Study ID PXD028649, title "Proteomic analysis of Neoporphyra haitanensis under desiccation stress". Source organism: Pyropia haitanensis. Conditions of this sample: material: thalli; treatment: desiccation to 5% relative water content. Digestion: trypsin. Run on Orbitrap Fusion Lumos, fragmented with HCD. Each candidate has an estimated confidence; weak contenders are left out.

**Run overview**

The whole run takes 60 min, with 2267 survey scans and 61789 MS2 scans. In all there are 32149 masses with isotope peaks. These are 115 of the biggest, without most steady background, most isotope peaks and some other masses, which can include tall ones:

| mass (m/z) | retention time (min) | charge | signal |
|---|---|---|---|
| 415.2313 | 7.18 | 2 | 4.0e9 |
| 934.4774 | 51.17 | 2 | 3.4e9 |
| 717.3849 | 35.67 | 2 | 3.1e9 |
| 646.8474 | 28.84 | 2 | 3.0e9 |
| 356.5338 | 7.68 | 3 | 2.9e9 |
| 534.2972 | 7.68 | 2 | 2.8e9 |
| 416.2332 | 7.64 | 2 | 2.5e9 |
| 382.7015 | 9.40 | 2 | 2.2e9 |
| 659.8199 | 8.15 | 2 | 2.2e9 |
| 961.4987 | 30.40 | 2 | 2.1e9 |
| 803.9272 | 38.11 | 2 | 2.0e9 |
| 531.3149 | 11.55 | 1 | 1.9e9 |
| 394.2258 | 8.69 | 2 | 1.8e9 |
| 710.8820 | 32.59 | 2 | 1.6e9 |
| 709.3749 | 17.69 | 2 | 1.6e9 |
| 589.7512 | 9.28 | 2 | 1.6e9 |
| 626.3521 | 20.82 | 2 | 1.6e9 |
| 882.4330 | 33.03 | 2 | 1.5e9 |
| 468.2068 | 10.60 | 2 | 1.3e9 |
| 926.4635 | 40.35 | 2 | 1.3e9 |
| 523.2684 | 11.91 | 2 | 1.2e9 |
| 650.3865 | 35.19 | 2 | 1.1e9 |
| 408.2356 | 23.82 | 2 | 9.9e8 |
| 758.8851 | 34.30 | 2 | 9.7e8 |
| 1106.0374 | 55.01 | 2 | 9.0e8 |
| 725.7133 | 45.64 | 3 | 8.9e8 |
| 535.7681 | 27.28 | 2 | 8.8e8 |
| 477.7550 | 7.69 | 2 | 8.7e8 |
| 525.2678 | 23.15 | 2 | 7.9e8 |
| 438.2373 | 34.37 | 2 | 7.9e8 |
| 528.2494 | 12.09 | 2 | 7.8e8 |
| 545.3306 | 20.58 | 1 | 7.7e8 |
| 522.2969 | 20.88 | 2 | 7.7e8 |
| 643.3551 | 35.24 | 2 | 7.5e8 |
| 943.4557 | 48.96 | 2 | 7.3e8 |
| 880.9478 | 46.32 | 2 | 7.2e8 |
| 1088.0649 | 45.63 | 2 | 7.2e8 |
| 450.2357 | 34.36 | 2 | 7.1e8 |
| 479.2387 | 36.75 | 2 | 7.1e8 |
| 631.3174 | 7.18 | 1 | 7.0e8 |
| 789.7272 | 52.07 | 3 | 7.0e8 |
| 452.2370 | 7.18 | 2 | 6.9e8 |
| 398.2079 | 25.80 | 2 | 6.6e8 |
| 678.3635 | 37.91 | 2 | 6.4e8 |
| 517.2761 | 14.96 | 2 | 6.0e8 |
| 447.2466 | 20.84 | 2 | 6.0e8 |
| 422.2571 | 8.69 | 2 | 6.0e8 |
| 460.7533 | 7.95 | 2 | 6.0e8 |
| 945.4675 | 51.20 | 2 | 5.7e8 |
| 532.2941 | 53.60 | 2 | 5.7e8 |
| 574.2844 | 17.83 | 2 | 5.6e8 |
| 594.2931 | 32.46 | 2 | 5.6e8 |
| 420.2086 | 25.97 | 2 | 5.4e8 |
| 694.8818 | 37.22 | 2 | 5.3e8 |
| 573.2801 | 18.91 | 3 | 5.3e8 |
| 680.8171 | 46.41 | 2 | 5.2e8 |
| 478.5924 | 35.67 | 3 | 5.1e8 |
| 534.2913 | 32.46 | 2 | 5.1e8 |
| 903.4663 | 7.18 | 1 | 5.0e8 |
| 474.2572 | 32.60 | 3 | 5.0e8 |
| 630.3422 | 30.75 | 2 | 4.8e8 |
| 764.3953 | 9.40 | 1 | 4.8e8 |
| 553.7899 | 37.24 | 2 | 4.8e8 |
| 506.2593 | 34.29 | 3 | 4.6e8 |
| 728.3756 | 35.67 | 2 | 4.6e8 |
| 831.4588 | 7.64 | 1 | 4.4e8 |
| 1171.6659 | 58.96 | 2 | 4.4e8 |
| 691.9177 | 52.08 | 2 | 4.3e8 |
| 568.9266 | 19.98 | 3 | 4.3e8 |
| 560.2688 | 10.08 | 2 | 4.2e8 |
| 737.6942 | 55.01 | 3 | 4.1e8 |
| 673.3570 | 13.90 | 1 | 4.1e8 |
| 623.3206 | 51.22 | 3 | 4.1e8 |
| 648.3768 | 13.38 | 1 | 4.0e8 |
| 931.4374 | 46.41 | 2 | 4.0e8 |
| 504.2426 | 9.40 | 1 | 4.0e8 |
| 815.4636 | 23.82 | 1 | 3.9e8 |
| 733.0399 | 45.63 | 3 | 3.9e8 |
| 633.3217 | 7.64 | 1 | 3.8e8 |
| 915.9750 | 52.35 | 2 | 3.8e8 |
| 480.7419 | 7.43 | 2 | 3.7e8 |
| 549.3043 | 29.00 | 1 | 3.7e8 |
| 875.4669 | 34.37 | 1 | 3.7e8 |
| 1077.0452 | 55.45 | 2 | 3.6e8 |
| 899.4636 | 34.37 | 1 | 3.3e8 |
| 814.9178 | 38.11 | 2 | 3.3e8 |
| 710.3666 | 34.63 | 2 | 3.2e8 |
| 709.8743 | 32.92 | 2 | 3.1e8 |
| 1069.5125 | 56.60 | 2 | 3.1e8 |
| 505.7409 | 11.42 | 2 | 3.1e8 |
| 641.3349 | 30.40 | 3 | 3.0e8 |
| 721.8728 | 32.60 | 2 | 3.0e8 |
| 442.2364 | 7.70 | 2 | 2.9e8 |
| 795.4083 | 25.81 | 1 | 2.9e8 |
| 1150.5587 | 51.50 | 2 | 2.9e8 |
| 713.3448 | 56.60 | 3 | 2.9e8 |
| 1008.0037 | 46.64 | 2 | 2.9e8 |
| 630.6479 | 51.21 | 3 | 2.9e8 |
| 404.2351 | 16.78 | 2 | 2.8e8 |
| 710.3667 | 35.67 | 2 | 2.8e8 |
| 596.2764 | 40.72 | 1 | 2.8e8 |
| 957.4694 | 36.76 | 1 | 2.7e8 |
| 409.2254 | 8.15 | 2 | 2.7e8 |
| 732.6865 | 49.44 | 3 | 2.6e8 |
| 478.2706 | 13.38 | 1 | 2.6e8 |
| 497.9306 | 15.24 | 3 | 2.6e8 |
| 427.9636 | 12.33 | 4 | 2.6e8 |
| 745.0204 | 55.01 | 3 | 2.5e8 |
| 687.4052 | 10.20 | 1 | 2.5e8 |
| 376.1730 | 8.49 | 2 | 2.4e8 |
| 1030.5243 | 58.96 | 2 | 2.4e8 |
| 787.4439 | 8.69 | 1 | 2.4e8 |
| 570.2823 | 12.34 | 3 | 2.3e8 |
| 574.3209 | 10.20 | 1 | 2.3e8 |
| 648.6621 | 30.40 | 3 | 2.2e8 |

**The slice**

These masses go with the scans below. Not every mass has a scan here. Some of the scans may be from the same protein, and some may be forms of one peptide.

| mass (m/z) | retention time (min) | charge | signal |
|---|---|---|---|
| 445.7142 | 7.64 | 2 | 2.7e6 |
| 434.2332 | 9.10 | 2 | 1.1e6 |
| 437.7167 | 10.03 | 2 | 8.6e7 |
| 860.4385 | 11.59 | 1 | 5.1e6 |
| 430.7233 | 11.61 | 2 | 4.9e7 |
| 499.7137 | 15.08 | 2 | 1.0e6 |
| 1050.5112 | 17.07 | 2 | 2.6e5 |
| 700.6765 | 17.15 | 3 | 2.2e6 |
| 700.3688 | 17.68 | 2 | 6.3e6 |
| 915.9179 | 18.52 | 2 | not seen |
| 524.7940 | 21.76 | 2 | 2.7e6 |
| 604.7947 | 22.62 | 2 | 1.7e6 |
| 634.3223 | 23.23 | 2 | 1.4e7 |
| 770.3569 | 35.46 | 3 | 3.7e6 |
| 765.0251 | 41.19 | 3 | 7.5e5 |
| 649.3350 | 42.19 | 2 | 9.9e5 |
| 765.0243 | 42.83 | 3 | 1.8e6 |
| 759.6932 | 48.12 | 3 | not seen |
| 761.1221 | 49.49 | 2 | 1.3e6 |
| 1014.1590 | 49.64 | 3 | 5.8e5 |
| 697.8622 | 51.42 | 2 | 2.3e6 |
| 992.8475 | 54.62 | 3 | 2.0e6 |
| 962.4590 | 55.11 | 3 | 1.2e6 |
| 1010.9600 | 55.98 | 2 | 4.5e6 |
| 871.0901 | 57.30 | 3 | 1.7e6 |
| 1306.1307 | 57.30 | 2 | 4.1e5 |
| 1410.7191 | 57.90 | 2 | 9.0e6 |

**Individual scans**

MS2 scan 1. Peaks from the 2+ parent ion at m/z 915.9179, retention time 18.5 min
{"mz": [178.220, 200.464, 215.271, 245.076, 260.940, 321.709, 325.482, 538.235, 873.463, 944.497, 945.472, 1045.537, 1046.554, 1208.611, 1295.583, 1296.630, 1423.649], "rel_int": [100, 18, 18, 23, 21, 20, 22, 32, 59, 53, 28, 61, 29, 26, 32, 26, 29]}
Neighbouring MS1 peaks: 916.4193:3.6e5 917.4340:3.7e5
Match: DEYGASYTAGGATQNAVR
How sure: 0.90
Peak identities: [(1045.537, "y11+"), (873.463, "y9+"), (944.497, "y10+"), (1208.611, "y12+"), (245.076, "b2+")]

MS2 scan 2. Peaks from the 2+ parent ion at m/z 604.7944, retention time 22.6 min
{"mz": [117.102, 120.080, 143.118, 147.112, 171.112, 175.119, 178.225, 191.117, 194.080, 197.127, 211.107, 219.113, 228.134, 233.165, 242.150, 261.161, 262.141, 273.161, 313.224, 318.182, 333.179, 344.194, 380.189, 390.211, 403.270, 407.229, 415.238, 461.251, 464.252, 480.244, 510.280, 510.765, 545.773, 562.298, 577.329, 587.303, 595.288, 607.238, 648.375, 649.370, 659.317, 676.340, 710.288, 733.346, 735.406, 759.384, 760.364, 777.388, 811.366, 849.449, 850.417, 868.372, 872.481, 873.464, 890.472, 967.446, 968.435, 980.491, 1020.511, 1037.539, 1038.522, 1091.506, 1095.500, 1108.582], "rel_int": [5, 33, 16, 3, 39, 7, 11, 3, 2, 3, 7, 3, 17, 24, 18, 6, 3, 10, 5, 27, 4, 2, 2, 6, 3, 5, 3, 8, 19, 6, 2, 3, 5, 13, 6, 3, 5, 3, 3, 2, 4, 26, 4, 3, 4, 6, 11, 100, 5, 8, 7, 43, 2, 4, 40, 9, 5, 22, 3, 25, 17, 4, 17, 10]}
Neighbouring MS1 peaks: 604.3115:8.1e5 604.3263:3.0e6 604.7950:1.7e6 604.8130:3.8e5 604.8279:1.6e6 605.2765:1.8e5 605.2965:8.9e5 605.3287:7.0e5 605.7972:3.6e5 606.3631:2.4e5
Match: IGAVGTDDFADK
How sure: 0.99
Peak identities: [(868.372, "y8+"), (171.112, "b2+"), (120.080, "F immonium"), (242.150, "b3+"), (1095.500, "y11+"), (228.134, "int. GAV"), (143.118, "a2+"), (967.446, "y9+"), (480.244, "y4+"), (333.179, "y3+"), (710.288, "y6+"), (147.112, "y1+"), (262.141, "y2+")]

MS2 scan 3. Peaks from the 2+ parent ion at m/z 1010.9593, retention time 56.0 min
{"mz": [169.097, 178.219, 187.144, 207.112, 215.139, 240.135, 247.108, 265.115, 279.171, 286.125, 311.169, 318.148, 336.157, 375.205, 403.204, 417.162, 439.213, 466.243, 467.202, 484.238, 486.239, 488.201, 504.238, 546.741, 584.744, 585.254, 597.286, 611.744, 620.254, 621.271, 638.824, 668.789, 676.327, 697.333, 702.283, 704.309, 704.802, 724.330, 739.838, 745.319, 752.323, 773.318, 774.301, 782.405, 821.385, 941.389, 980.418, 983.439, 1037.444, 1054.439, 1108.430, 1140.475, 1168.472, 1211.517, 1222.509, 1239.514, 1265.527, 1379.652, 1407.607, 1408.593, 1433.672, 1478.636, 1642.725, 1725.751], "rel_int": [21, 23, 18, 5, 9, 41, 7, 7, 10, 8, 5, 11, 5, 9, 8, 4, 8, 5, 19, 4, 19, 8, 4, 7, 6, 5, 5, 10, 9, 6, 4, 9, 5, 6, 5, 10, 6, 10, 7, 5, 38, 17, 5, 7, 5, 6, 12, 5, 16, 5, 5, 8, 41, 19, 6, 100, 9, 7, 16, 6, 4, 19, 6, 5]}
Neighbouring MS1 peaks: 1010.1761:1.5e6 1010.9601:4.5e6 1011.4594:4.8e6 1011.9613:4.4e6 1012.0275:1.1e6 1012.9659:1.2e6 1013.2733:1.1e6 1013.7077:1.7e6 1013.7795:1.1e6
Match: ANSGHPGMPMGMAPAAYTLF
How sure: 0.99
Peak identities: [(1239.514, "b13+"), (240.135, "int. APA"), (1168.472, "b12+"), (752.323, "b8+"), (169.097, "int. AP"), (1478.636, "b16+"), (1211.517, "a13+"), (467.202, "b5+"), (187.144, "int. TL-CO"), (1407.607, "b15+"), (1037.444, "b11+"), (980.418, "b10+"), (318.148, "int. AYT-H2O"), (704.309, "b15++"), (279.171, "y2+"), (611.744, "b13-NH3++"), (215.139, "int. TL"), (620.254, "b13++"), (668.789, "b14++"), (488.201, "int. PMGMA"), (1140.475, "a12+"), (286.125, "int. PGM"), (739.838, "b16++"), (782.405, "y7+"), (621.271, "b7+"), (584.744, "b12++"), (1222.509, "b13-NH3+"), (1725.751, "b18-NH3+"), (336.157, "int. AYT"), (585.254, "int. PMGMAP"), (417.162, "int. GMPM")]

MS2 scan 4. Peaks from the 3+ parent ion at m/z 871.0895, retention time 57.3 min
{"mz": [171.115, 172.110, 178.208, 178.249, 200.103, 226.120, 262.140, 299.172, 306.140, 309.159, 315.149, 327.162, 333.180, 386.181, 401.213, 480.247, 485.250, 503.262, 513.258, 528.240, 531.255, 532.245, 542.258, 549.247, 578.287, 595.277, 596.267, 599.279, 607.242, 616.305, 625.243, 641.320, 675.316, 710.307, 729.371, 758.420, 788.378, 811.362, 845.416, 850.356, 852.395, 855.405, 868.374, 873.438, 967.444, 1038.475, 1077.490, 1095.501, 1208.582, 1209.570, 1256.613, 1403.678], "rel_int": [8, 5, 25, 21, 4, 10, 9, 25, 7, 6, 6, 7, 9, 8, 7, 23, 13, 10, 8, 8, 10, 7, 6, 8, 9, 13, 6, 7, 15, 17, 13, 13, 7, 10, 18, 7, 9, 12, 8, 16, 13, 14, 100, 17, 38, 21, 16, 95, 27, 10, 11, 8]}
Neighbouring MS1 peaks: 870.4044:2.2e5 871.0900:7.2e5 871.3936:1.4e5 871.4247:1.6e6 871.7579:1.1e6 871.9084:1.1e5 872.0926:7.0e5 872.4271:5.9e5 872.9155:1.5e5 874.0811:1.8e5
Relative to scan 2, this peptide measures about 1402.67 Da heavier. Shared peaks include that scan's y2+, y3+, y4+, y8+, y9+ and y11+.
Match: VAQWM[Oxidation]LGAPGATGFIGAVGTDDFADK
How sure: 0.95
Peak identities: [(868.374, "y8+"), (1095.501, "y11+"), (967.444, "y9+"), (1208.582, "y12+"), (299.172, "b3+"), (480.247, "y4+"), (1038.475, "y10+"), (873.438, "b8+"), (850.356, "y8-H2O+"), (1077.490, "y11-H2O+"), (855.405, "b8-H2O+"), (595.277, "y5+"), (485.250, "b4+"), (811.362, "y7+"), (1256.613, "b13+"), (710.307, "y6+"), (226.120, "int. GAP"), (262.140, "y2+"), (333.180, "y3+"), (171.115, "b2+"), (1403.678, "b14+"), (315.149, "int. QW"), (172.110, "int. AQ-CO"), (200.103, "int. AQ")]

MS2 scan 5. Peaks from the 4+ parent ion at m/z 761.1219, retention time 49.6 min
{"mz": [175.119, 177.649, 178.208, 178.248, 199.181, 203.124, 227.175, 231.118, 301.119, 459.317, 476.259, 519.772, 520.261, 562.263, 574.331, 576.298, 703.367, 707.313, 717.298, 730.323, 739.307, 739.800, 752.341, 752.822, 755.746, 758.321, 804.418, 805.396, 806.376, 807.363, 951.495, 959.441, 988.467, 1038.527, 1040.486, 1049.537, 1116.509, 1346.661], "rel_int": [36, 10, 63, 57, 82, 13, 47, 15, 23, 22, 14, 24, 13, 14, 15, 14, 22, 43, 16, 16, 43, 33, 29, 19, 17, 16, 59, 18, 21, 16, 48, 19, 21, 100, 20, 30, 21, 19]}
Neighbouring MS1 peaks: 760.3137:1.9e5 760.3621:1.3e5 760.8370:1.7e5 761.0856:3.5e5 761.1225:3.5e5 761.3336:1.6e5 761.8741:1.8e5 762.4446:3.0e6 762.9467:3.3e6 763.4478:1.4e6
Match: LIVMYDDNHISIDGSTDISFTEDVGKR isolated at M+1
How sure: 0.90
Peak identities: [(1038.527, "y9+"), (199.181, "a2+"), (804.418, "y7+"), (951.495, "y8+"), (227.175, "b2+"), (175.119, "y1+"), (519.772, "y9++"), (703.367, "y6+"), (574.331, "y5+"), (231.118, "int. VM"), (576.298, "y10++")]

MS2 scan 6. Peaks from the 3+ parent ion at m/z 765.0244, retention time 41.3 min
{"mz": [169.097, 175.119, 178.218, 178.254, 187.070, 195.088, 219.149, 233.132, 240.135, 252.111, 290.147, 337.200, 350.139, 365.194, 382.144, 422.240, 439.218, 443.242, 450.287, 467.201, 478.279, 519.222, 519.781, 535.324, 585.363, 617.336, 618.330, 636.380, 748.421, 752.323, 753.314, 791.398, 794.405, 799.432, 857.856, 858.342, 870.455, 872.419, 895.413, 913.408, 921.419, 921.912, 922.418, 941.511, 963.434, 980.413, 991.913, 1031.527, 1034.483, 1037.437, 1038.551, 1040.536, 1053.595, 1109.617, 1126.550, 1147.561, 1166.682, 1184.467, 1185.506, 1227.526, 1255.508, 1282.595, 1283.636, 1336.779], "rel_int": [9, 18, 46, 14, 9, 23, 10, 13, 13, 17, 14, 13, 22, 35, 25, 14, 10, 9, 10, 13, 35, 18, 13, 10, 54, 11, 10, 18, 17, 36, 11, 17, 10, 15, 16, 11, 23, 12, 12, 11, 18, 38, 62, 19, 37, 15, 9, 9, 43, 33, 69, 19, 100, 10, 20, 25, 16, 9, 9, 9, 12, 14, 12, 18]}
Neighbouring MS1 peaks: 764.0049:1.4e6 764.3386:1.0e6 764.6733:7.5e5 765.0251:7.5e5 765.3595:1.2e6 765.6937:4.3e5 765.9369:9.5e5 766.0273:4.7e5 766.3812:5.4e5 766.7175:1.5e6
Against scan 3, this peptide measures about 272.15 Da heavier. Shared peaks include that scan's b5+, b8+, b10+ and b11+.
Match: ANSGHPGMPMGM[Oxidation]APAAYTLFQK
How sure: 0.98
Peak identities: [(1038.551, "y9+"), (752.323, "b8+"), (1037.437, "b11+"), (870.455, "y7+"), (941.511, "y8+"), (519.222, "b11++"), (636.380, "y5+"), (799.432, "y6+"), (980.413, "b10+"), (422.240, "y3+"), (240.135, "int. APA"), (467.201, "b5+"), (519.781, "y9++"), (1255.508, "b13+"), (1109.617, "y10+"), (535.324, "y4+"), (1184.467, "b12+")]

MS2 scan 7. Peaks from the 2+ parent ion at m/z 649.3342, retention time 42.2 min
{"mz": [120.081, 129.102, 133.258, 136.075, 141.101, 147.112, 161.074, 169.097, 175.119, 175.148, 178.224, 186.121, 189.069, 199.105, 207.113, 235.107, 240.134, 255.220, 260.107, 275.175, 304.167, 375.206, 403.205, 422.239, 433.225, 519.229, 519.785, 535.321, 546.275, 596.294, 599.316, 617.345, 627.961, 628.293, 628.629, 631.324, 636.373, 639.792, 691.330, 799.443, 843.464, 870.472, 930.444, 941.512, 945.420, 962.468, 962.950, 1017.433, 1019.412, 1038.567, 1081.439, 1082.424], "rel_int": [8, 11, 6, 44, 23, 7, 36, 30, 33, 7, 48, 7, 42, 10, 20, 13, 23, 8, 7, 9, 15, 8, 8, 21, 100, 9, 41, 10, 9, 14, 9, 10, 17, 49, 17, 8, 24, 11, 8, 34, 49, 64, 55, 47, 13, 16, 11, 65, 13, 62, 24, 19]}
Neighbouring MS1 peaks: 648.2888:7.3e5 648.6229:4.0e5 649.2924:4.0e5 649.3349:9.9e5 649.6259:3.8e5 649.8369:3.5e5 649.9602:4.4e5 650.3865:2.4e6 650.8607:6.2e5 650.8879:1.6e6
Against scan 6, the neutral mass is about 995.40 Da lighter. Shared peaks include that scan's y3+, y4+, y5+, y6+, y7+, y8+, y9+ and y9++. Moved by the same mass: that scan's b12+ to 189.069 (b2+ here), b13+ to 260.107 (b3+ here).
Match: GMAPAAYTLFQK
How sure: 0.99
Peak identities: [(870.472, "y7+"), (1038.567, "y9+"), (941.512, "y8+"), (136.075, "Y immonium"), (189.069, "b2+"), (519.785, "y9++"), (161.074, "a2+"), (799.443, "y6+"), (636.373, "y5+"), (240.134, "int. APA"), (422.239, "y3+"), (129.102, "y1-H2O+"), (535.321, "y4+"), (275.175, "y2+"), (120.081, "F immonium"), (147.112, "y1+"), (260.107, "b3+")]

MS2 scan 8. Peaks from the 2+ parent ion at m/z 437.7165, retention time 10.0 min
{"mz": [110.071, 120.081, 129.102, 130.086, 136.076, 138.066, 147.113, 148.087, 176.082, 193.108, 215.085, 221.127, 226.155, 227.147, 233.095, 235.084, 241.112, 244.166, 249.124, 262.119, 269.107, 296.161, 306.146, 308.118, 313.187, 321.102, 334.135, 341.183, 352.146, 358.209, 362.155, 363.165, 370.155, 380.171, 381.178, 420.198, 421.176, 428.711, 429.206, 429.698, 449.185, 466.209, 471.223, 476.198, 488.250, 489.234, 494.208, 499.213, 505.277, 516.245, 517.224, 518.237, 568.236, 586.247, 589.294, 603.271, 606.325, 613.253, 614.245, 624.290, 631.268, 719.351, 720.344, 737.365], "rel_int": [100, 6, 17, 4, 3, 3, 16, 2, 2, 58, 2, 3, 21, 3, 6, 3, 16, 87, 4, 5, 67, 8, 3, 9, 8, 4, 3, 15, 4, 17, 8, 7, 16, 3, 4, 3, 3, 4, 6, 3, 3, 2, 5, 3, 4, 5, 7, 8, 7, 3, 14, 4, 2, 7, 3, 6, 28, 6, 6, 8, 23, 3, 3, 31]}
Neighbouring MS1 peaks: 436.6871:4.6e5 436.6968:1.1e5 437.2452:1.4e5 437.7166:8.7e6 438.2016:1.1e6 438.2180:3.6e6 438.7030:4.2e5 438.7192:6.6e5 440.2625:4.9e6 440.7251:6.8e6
Match: HMTFNPK
How sure: 0.99
Peak identities: [(110.071, "H immonium"), (244.166, "y2+"), (269.107, "b2+"), (737.365, "y6+"), (606.325, "y5+"), (631.268, "b5+"), (226.155, "y2-H2O+"), (358.209, "y3+"), (129.102, "y1-H2O+"), (241.112, "a2+"), (370.155, "b3+"), (147.113, "y1+"), (341.183, "y3-NH3+"), (517.224, "b4+"), (499.213, "b4-H2O+"), (363.165, "int. TFN"), (494.208, "int. MTFN"), (505.277, "y4+"), (614.245, "b5-NH3+"), (603.271, "a5+"), (233.095, "int. MT"), (613.253, "b5-H2O+"), (429.206, "p-NH3++"), (120.081, "F immonium"), (262.119, "int. FN"), (428.711, "p-H2O++"), (130.086, "y1-NH3+"), (488.250, "y4-NH3+"), (249.124, "int. TF"), (352.146, "b3-H2O+"), (719.351, "y6-H2O+"), (221.127, "int. TF-CO"), (589.294, "y5-NH3+"), (720.344, "y6-NH3+"), (215.085, "int. MT-H2O")]

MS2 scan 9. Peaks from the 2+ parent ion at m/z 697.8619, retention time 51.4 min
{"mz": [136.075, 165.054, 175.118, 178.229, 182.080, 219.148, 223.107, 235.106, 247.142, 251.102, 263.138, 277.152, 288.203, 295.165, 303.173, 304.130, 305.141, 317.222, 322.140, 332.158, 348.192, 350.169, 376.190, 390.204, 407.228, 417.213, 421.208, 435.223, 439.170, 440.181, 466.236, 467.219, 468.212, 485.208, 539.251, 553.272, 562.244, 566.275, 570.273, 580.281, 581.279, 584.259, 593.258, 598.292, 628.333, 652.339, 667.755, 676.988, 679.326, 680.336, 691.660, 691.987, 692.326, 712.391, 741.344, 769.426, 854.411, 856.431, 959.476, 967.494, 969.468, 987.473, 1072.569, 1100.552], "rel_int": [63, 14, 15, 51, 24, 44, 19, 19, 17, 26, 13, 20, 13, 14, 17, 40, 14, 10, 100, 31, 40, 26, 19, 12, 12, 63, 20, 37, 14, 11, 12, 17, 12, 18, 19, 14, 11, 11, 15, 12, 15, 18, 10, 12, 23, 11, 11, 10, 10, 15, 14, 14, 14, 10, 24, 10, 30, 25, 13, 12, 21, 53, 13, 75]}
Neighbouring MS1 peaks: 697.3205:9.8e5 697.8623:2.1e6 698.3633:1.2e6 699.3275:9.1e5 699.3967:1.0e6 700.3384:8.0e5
Match: FVLSAGHGSMLIY
How sure: 0.99
Peak identities: [(1100.552, "b11+"), (136.075, "Y immonium"), (987.473, "b10+"), (219.148, "a2+"), (856.431, "b9+"), (182.080, "y1+"), (969.468, "b10-H2O+"), (277.152, "y2-H2O+"), (247.142, "b2+"), (295.165, "y2+"), (959.476, "a10+")]

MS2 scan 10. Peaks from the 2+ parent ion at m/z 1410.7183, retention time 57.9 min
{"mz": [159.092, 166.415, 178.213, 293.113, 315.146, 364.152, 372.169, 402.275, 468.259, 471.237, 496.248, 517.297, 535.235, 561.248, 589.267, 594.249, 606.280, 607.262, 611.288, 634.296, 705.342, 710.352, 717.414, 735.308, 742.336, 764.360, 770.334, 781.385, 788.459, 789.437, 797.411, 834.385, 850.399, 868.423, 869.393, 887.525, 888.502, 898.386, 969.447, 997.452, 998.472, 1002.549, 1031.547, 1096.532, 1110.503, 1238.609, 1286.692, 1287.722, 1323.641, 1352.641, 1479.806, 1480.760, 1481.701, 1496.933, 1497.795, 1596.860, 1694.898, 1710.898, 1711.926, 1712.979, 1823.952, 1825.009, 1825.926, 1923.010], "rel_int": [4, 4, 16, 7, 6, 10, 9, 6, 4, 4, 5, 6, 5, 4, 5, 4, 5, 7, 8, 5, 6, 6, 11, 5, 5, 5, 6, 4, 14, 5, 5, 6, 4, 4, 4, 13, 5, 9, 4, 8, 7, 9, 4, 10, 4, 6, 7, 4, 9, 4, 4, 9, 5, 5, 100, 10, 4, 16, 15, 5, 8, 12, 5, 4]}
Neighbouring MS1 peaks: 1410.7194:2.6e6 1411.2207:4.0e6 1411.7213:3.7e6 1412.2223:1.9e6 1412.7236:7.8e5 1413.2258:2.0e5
Match: unidentified

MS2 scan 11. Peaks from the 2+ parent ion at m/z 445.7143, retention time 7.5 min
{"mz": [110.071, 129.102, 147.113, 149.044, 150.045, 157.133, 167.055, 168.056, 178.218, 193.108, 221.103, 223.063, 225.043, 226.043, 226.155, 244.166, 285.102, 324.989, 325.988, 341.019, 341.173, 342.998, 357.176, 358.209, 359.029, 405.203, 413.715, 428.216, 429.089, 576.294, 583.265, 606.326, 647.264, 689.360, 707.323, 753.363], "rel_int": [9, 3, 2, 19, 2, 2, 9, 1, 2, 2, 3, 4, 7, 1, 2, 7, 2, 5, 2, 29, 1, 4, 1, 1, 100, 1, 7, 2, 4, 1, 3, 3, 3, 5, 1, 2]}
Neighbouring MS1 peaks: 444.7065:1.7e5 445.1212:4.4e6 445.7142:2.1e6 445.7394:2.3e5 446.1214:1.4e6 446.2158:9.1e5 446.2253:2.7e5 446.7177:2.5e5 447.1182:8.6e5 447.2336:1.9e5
Against scan 8, this peptide measures about 16.00 Da heavier. The peaks in common include that scan's y1+, y2+, y3+ and y5+. Shifted by that mass: scan 8's b2+ to 285.102, b5+ to 647.264, y6+ to 753.363.
Match: HM[Oxidation]TFNPK
How sure: 0.90
Peak identities: [(110.071, "H immonium"), (244.166, "y2+"), (413.715, "p-CH4SO++"), (689.360, "y6-CH4SO+"), (583.265, "b5-CH4SO+"), (221.103, "b2-CH4SO+"), (647.264, "b5+"), (606.326, "y5+"), (129.102, "y1-H2O+"), (285.102, "b2+"), (147.113, "y1+"), (226.155, "y2-H2O+"), (753.363, "y6+"), (358.209, "y3+")]

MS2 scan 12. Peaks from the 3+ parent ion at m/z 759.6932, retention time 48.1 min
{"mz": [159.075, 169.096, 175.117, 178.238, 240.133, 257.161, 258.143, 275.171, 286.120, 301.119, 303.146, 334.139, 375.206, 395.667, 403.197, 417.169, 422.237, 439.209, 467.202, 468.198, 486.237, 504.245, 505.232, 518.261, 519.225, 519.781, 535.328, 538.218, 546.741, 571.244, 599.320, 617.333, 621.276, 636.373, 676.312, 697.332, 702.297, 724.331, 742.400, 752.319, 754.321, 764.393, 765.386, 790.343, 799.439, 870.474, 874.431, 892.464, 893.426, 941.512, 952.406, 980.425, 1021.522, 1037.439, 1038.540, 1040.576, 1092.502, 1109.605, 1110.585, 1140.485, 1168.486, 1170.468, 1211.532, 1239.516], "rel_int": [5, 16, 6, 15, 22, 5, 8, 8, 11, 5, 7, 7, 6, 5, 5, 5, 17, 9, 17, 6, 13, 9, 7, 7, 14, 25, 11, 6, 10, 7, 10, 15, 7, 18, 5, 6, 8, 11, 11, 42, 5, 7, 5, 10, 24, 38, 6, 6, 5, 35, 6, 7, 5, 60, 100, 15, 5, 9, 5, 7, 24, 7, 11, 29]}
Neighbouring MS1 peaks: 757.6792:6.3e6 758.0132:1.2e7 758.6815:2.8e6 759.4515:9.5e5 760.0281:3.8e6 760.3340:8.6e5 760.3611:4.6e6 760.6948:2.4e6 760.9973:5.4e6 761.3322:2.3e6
Compared with scan 6, this peptide measures about 15.99 Da lighter. Recurring here: that scan's y3+, y4+, y5+, y6+, y7+, y8+, y9++ and y10+. Shifted by that mass: scan 6's b12+ to 1168.486, b13+ to 1239.516.
Match: ANSGHPGMPMGMAPAAYTLFQK
How sure: 0.99
Peak identities: [(1037.439, "b11+"), (752.319, "b8+"), (870.474, "y7+"), (941.512, "y8+"), (1239.516, "b13+"), (519.781, "y9++"), (1168.486, "b12+"), (799.439, "y6+"), (240.133, "int. APA"), (636.373, "y5+"), (422.237, "y3+"), (467.202, "b5+"), (617.333, "int. PAAYTL"), (519.225, "b11++"), (535.328, "y4+"), (439.209, "a5+"), (1109.605, "y10+"), (504.245, "int. PAAYT"), (258.143, "y2-NH3+"), (275.171, "y2+"), (621.276, "b7+"), (571.244, "int. PGMPMG"), (980.425, "b10+"), (1140.485, "a12+"), (403.197, "int. PAAY"), (257.161, "y2-H2O+"), (1021.522, "y9-NH3+")]

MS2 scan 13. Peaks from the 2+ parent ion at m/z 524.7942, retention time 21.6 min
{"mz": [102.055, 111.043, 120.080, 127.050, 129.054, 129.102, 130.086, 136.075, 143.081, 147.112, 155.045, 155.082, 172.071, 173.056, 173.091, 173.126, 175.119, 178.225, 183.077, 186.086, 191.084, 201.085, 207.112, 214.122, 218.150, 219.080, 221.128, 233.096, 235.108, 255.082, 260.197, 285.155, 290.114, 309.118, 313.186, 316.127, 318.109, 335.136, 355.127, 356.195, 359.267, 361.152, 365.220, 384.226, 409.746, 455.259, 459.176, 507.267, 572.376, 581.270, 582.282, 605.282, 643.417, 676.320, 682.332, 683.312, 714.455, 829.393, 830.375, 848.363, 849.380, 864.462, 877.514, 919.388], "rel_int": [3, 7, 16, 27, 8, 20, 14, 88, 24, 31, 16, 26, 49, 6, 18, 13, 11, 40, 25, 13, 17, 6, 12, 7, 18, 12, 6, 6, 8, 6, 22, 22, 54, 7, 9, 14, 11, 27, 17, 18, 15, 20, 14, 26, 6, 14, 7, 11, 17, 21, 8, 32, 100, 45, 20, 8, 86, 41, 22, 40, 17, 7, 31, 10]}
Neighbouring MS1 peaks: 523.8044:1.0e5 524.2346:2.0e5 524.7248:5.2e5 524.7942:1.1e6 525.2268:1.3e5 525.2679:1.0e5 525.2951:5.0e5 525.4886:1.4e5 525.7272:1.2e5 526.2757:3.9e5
Match: GNYAANVVIK
How sure: 0.99
Peak identities: [(643.417, "y6+"), (136.075, "Y immonium"), (714.455, "y7+"), (172.071, "b2+"), (877.514, "y8+"), (147.112, "y1+"), (335.136, "b3+"), (384.226, "int. ANVV"), (260.197, "y2+"), (285.155, "int. ANV"), (129.102, "y1-H2O+"), (356.195, "int. AANV"), (572.376, "y5+"), (155.045, "b2-NH3+"), (359.267, "y3+"), (130.086, "y1-NH3+"), (318.109, "b3-NH3+"), (313.186, "int. NVV")]

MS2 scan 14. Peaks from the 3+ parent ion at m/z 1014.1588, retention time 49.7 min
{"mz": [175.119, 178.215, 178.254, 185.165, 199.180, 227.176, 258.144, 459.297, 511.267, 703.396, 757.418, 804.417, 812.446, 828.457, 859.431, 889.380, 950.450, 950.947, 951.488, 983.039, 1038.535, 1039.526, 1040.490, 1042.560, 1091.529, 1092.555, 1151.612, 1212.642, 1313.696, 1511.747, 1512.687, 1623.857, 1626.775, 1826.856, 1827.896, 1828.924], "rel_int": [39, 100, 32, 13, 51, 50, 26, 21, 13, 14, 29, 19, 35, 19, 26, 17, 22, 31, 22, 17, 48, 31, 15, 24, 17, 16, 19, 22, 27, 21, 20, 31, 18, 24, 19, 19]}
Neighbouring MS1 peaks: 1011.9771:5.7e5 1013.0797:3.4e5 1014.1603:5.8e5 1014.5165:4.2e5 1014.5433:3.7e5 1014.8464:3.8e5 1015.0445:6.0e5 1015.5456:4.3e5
Match: LIVMYDDNHISIDGSTDISFTEDVGKR
How sure: 0.90
Peak identities: [(199.180, "a2+"), (227.176, "b2+"), (1038.535, "y9+"), (175.119, "y1+"), (1826.856, "y17+"), (951.488, "y8+"), (459.297, "y4+"), (1511.747, "y14+"), (1512.687, "b13-NH3+"), (804.417, "y7+"), (1151.612, "y10+"), (1626.775, "y15+")]

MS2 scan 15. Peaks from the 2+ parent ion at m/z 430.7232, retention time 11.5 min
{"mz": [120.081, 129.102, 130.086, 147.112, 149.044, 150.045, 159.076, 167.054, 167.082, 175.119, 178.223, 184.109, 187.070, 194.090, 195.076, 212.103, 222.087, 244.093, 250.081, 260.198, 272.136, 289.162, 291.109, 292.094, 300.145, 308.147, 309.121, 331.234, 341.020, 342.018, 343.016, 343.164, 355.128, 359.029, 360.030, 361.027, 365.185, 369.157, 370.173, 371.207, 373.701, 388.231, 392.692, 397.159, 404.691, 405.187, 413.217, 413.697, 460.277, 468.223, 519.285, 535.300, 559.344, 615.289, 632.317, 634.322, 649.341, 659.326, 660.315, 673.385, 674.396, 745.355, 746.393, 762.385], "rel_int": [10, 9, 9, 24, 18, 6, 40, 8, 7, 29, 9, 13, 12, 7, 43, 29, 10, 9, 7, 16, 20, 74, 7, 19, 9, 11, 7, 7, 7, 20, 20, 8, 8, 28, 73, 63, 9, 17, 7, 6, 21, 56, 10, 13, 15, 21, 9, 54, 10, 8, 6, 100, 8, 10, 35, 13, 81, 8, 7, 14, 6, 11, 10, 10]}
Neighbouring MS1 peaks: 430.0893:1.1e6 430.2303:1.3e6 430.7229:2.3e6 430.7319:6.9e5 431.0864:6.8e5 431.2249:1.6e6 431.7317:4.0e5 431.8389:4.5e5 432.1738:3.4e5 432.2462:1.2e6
Match: NPNFVNR
How sure: 0.99
Peak identities: [(535.300, "y4+"), (649.341, "y5+"), (289.162, "y2+"), (388.231, "y3+"), (195.076, "b2-NH3+"), (632.317, "y5-NH3+"), (175.119, "y1+"), (212.103, "b2+"), (373.701, "y6++"), (272.136, "y2-NH3+"), (184.109, "a2+"), (120.081, "F immonium"), (746.393, "y6+"), (365.185, "y6-NH3++"), (194.090, "b2-H2O+"), (309.121, "b3-NH3+"), (371.207, "y3-NH3+")]

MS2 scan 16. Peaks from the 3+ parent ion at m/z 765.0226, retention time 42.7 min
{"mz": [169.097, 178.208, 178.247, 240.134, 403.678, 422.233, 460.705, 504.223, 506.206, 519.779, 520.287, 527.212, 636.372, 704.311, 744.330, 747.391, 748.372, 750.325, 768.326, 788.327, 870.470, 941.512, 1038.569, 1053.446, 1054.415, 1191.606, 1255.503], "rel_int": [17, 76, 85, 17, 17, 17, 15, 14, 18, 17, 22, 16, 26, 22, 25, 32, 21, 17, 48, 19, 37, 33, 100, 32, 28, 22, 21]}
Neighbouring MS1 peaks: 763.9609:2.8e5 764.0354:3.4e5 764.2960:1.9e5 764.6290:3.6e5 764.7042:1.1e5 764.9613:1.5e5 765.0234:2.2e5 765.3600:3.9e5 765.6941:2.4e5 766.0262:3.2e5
Match: ANSGHPGMPM[Oxidation]GMAPAAYTLFQK
How sure: 0.40
Other candidates: ANSGHPGM[Oxidation]PMGMAPAAYTLFQK (confidence 0.40); ANSGHPGMPMGM[Oxidation]APAAYTLFQK (confidence 0.05)
These differ only in where the modification sits.
Peak identities (best match): [(1038.569, "y9+"), (870.470, "y7+"), (941.512, "y8+"), (636.372, "y5+"), (1255.503, "b13+"), (240.134, "int. APA"), (422.233, "y3+"), (519.779, "y9++"), (527.212, "b11++")]

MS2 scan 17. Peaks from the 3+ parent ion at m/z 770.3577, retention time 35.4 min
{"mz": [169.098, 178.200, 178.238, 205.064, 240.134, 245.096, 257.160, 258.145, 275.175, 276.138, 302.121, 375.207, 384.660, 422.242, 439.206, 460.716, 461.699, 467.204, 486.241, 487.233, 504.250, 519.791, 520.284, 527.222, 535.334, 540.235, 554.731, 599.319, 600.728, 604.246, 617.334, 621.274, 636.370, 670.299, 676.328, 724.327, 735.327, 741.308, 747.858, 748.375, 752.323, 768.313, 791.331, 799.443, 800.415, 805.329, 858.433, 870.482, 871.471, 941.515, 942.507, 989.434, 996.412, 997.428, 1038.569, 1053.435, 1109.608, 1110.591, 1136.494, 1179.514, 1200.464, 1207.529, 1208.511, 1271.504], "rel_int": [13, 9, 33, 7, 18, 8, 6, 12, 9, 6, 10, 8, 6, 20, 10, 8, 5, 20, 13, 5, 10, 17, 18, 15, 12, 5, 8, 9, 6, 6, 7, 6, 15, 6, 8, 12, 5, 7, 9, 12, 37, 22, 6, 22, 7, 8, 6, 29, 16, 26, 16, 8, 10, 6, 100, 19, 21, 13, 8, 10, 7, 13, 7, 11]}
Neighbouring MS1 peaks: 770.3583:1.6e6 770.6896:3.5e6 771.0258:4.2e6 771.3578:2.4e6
Relative to scan 6, the neutral mass is about 16.00 Da heavier. Shared peaks include scan 6's y3+, y4+, y5+, y6+, y8+, y9+, y9++ and y10+. Shifted by that mass, divided by the ion's charge: scan 6's b8+ to 768.313, b10+ to 996.412, b11+ to 1053.435, b11++ to 527.222, b12+ to 1200.464.
Match: ANSGHPGM[Oxidation]PMGM[Oxidation]APAAYTLFQK
How sure: 0.70
Other candidates: ANSGHPGMPM[Oxidation]GM[Oxidation]APAAYTLFQK (confidence 0.25)
These differ only in where the modification sits.
Peak identities (best match): [(1038.569, "y9+"), (870.482, "y7+"), (941.515, "y8+"), (768.313, "b8+"), (799.443, "y6+"), (1109.608, "y10+"), (422.242, "y3+"), (467.204, "b5+"), (1053.435, "b11+"), (240.134, "int. APA"), (519.791, "y9++"), (527.222, "b11++"), (636.370, "y5+"), (169.098, "int. AP"), (535.334, "y4+"), (258.145, "y2-NH3+"), (1271.504, "b13+"), (996.412, "b10+"), (302.121, "int. PGM[Oxidation]"), (504.250, "int. PAAYT"), (439.206, "a5+"), (275.175, "y2+"), (989.434, "b11-CH4SO+"), (245.096, "int. M[Oxidation]P"), (1200.464, "b12+"), (617.334, "int. PAAYTL"), (205.064, "int. GM[Oxidation]"), (600.728, "b12++"), (621.274, "b7+"), (604.246, "b7-NH3+"), (276.138, "int. FQ"), (384.660, "b8++")]

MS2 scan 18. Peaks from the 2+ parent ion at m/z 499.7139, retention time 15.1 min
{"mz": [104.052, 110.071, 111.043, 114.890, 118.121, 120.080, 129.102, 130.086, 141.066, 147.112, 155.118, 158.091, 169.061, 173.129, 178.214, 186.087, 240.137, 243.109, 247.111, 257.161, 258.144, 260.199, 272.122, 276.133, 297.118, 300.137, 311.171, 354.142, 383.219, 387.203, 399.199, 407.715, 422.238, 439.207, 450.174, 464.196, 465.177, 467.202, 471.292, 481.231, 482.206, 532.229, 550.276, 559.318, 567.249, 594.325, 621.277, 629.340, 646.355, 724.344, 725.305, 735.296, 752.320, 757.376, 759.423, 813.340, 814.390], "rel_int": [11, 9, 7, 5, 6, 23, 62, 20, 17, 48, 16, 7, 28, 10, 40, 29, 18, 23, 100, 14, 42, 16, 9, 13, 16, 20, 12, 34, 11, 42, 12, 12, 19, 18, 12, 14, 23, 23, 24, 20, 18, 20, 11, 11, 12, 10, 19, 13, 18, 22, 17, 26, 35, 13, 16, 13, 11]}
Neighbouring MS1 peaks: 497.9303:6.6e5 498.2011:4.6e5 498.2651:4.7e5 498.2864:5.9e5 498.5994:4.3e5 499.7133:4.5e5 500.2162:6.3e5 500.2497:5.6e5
Relative to scan 3, the neutral mass is about 1022.49 Da lighter. Shared peaks include scan 3's b5+, b7+ and b8+.
Match: ANSGHPGMPM
How sure: 0.99
Peak identities: [(247.111, "y2+"), (752.320, "b8+"), (186.087, "b2+"), (169.061, "b2-NH3+"), (735.296, "b8-NH3+"), (467.202, "b5+"), (532.229, "y5+"), (621.277, "b7+"), (439.207, "a5+"), (464.196, "y9++"), (813.340, "y8+"), (450.174, "b5-NH3+"), (104.052, "M immonium"), (110.071, "H immonium"), (158.091, "a2+")]

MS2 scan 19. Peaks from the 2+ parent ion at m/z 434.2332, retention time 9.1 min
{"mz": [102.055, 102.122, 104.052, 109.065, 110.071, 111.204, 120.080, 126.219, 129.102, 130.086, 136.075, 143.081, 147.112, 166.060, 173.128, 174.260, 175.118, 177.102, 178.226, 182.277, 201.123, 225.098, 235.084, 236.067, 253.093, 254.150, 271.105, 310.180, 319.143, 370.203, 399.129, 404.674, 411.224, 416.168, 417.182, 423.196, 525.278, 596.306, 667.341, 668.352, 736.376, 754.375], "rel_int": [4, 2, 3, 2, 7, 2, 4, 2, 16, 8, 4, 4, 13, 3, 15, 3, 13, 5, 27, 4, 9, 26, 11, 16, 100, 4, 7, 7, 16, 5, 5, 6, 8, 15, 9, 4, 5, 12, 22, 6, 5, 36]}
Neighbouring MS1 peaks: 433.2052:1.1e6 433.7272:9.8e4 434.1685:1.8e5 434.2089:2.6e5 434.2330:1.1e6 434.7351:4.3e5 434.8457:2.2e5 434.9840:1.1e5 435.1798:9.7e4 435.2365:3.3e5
Match: LSAANTYK
How sure: 0.99
Peak identities: [(754.375, "y7+"), (667.341, "y6+"), (129.102, "y1-H2O+"), (173.128, "a2+"), (147.112, "y1+"), (596.306, "y5+"), (201.123, "b2+"), (130.086, "y1-NH3+"), (411.224, "y3+"), (310.180, "y2+"), (254.150, "b3-H2O+"), (136.075, "Y immonium")]

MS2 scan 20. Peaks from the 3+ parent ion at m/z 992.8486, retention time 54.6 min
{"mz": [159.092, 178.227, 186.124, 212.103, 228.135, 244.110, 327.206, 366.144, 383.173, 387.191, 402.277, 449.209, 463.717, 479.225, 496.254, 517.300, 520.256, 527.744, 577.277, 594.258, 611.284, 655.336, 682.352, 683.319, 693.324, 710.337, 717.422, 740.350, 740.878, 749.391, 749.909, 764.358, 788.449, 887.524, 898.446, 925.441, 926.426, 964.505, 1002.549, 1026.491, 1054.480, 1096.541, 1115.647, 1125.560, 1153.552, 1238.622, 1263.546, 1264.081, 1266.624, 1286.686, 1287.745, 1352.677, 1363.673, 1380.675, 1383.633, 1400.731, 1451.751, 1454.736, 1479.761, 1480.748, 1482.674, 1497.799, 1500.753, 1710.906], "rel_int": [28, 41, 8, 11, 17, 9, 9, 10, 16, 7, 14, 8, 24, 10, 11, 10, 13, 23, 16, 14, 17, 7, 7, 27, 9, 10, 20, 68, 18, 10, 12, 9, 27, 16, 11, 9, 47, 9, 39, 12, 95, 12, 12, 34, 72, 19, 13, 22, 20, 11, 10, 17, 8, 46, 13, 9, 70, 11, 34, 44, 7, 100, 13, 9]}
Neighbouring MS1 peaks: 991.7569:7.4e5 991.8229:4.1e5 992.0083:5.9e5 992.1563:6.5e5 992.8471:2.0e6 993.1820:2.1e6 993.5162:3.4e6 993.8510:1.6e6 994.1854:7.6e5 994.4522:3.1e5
Match: none found

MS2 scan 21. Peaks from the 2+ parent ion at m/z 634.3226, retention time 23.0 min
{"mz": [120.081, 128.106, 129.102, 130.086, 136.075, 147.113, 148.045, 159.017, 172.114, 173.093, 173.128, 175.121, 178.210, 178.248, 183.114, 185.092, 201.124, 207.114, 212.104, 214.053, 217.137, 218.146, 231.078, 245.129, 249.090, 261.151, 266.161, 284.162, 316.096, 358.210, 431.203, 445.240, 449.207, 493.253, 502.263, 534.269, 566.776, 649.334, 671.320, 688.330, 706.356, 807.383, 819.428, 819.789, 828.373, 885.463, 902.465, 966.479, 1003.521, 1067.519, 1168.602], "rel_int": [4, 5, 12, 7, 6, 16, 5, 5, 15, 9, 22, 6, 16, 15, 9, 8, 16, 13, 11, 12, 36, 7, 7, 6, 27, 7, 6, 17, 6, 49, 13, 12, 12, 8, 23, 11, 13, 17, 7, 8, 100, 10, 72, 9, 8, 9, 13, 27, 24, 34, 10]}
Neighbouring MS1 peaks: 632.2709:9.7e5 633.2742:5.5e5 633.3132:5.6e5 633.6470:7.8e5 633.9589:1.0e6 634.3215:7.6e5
Match: VTTM[Oxidation]IGFGSPNK
How sure: 0.99
Peak identities: [(706.356, "y7+"), (819.428, "y8+"), (358.210, "y3+"), (1067.519, "y10+"), (249.090, "int. TM[Oxidation]"), (966.479, "y9+"), (1003.521, "y10-CH4SO+"), (502.263, "y5+"), (173.128, "a2+"), (284.162, "b3-H2O+"), (649.334, "y6+"), (201.124, "b2+"), (147.113, "y1+"), (431.203, "b4-H2O+"), (449.207, "b4+"), (129.102, "y1-H2O+"), (445.240, "y4+"), (534.269, "y10++"), (212.104, "int. PN"), (183.114, "b2-H2O+"), (688.330, "y7-H2O+"), (185.092, "int. SP"), (130.086, "y1-NH3+"), (231.078, "int. TM[Oxidation]-H2O"), (261.151, "y2+"), (120.081, "F immonium")]

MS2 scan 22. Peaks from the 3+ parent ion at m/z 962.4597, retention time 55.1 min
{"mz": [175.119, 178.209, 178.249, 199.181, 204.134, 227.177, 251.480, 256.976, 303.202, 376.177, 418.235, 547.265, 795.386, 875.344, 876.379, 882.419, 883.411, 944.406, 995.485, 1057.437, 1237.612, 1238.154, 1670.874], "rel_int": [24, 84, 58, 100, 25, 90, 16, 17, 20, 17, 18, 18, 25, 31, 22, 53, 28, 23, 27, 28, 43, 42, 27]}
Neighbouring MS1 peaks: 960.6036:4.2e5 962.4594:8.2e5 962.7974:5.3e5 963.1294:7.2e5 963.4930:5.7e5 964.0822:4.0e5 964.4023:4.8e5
Match: LIVMYDDNHISIDGSTDISFTEDVGK isolated at M+1
How sure: 0.90
Peak identities: [(199.181, "a2+"), (227.177, "b2+"), (882.419, "y8+"), (883.411, "y17-H2O++"), (995.485, "y9+"), (204.134, "y2+"), (795.386, "y7+"), (303.202, "y3+"), (418.235, "y4+"), (547.265, "y5+")]

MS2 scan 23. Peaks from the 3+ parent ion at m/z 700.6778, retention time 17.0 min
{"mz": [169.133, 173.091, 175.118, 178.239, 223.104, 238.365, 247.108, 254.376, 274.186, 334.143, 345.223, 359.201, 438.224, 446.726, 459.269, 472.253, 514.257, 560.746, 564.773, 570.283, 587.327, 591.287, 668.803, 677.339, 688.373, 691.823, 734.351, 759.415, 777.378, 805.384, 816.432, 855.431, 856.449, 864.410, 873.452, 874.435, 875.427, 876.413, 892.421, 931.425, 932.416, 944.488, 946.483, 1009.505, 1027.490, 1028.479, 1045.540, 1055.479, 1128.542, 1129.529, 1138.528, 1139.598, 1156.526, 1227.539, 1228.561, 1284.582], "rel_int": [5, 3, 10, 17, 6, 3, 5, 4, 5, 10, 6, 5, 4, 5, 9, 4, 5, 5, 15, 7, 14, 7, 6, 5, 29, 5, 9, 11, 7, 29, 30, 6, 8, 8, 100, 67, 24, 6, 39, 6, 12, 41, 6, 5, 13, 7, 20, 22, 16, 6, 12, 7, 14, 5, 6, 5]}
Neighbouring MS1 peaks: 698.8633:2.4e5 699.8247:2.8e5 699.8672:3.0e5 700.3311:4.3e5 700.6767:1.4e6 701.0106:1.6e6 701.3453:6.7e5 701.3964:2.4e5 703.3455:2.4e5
Compared with scan 1, the neutral mass is about 269.19 Da heavier. The peaks in common include scan 1's y9+, y10+ and y11+. Moved by the same mass: scan 1's b2+ to 514.257 (b4+ here).
Match: LRDEYGASYTAGGATQNAVR
How sure: 0.99
Peak identities: [(873.452, "y9+"), (944.488, "y10+"), (892.421, "b8+"), (816.432, "y8+"), (805.384, "b7+"), (688.373, "y6+"), (1055.479, "b9+"), (1045.540, "y11+"), (1156.526, "b10+"), (587.327, "y5+"), (1027.490, "a9+"), (1138.528, "b10-H2O+"), (759.415, "y7+"), (175.118, "y1+"), (459.269, "y4+"), (734.351, "b6+"), (855.431, "y9-H2O+"), (345.223, "y3+"), (1284.582, "b12+"), (514.257, "b4+"), (274.186, "y2+"), (173.091, "int. TA")]

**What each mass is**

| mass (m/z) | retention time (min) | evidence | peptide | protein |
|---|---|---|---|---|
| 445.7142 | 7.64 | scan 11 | HM[Oxidation]TFNPK | Uncharacterized protein (A0ACC3CFC2) |
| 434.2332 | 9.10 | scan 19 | LSAANTYK | Uncharacterized protein (A0ACC3C366) |
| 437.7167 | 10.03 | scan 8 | HMTFNPK | Uncharacterized protein (A0ACC3CFC2) |
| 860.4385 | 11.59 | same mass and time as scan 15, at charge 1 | NPNFVNR | Uncharacterized protein (A0ACC3CFC2) |
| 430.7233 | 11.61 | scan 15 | NPNFVNR | Uncharacterized protein (A0ACC3CFC2) |
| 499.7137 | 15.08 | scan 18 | ANSGHPGMPM | Uncharacterized protein (A0ACC3CFC2) |
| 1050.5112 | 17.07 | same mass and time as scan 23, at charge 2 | LRDEYGASYTAGGATQNAVR | Uncharacterized protein (A0ACC3C366) |
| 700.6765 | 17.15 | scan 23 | LRDEYGASYTAGGATQNAVR | Uncharacterized protein (A0ACC3C366) |
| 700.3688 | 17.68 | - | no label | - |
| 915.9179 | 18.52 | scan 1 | DEYGASYTAGGATQNAVR | Uncharacterized protein (A0ACC3C366) |
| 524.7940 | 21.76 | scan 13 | GNYAANVVIK | Uncharacterized protein (A0ACC3C366) |
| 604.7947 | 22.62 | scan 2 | IGAVGTDDFADK | Uncharacterized protein (A0ACC3C366) |
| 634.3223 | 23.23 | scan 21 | VTTM[Oxidation]IGFGSPNK | Uncharacterized protein (A0ACC3CFC2) |
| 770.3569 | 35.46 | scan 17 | ANSGHPGM[Oxidation]PMGM[Oxidation]APAAYTLFQK (site uncertain) | Uncharacterized protein (A0ACC3CFC2) |
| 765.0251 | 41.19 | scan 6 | ANSGHPGMPMGM[Oxidation]APAAYTLFQK | Uncharacterized protein (A0ACC3CFC2) |
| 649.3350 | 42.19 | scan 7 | GMAPAAYTLFQK | Uncharacterized protein (A0ACC3CFC2) |
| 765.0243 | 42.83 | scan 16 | ANSGHPGMPM[Oxidation]GMAPAAYTLFQK (site uncertain) | Uncharacterized protein (A0ACC3CFC2) |
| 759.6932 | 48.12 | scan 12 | ANSGHPGMPMGMAPAAYTLFQK | Uncharacterized protein (A0ACC3CFC2) |
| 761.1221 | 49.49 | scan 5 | LIVMYDDNHISIDGSTDISFTEDVGKR isolated at M+1 | Uncharacterized protein (A0ACC3CFC2) |
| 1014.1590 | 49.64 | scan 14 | LIVMYDDNHISIDGSTDISFTEDVGKR | Uncharacterized protein (A0ACC3CFC2) |
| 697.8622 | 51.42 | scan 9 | FVLSAGHGSMLIY | Uncharacterized protein (A0ACC3CFC2) |
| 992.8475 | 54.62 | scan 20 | no label | - |
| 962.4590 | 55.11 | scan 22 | LIVMYDDNHISIDGSTDISFTEDVGK isolated at M+1 | Uncharacterized protein (A0ACC3CFC2) |
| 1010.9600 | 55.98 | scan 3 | ANSGHPGMPMGMAPAAYTLF | Uncharacterized protein (A0ACC3CFC2) |
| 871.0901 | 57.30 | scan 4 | VAQWM[Oxidation]LGAPGATGFIGAVGTDDFADK | Uncharacterized protein (A0ACC3C366) |
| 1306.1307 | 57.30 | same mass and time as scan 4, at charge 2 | VAQWM[Oxidation]LGAPGATGFIGAVGTDDFADK | Uncharacterized protein (A0ACC3C366) |
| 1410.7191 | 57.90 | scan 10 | no label | - |

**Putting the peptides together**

- Scans 1, 2, 4, 13, 19 and 23: 6 peptides of Uncharacterized protein (I4F81_006778, A0ACC3C366, Pyropia yezoensis). These scans cover residues 61-106, 148-155 and 338-347 of its 369 residues.
- Scans 3, 5, 6, 7, 8, 9, 11, 12, 14, 15, 16, 17, 18, 21 and 22: 10 peptides of Uncharacterized protein (I4F81_011448, A0ACC3CFC2, Pyropia yezoensis). These scans cover residues 92-127, 130-142, 249-275 and 315-326 of its 733 residues.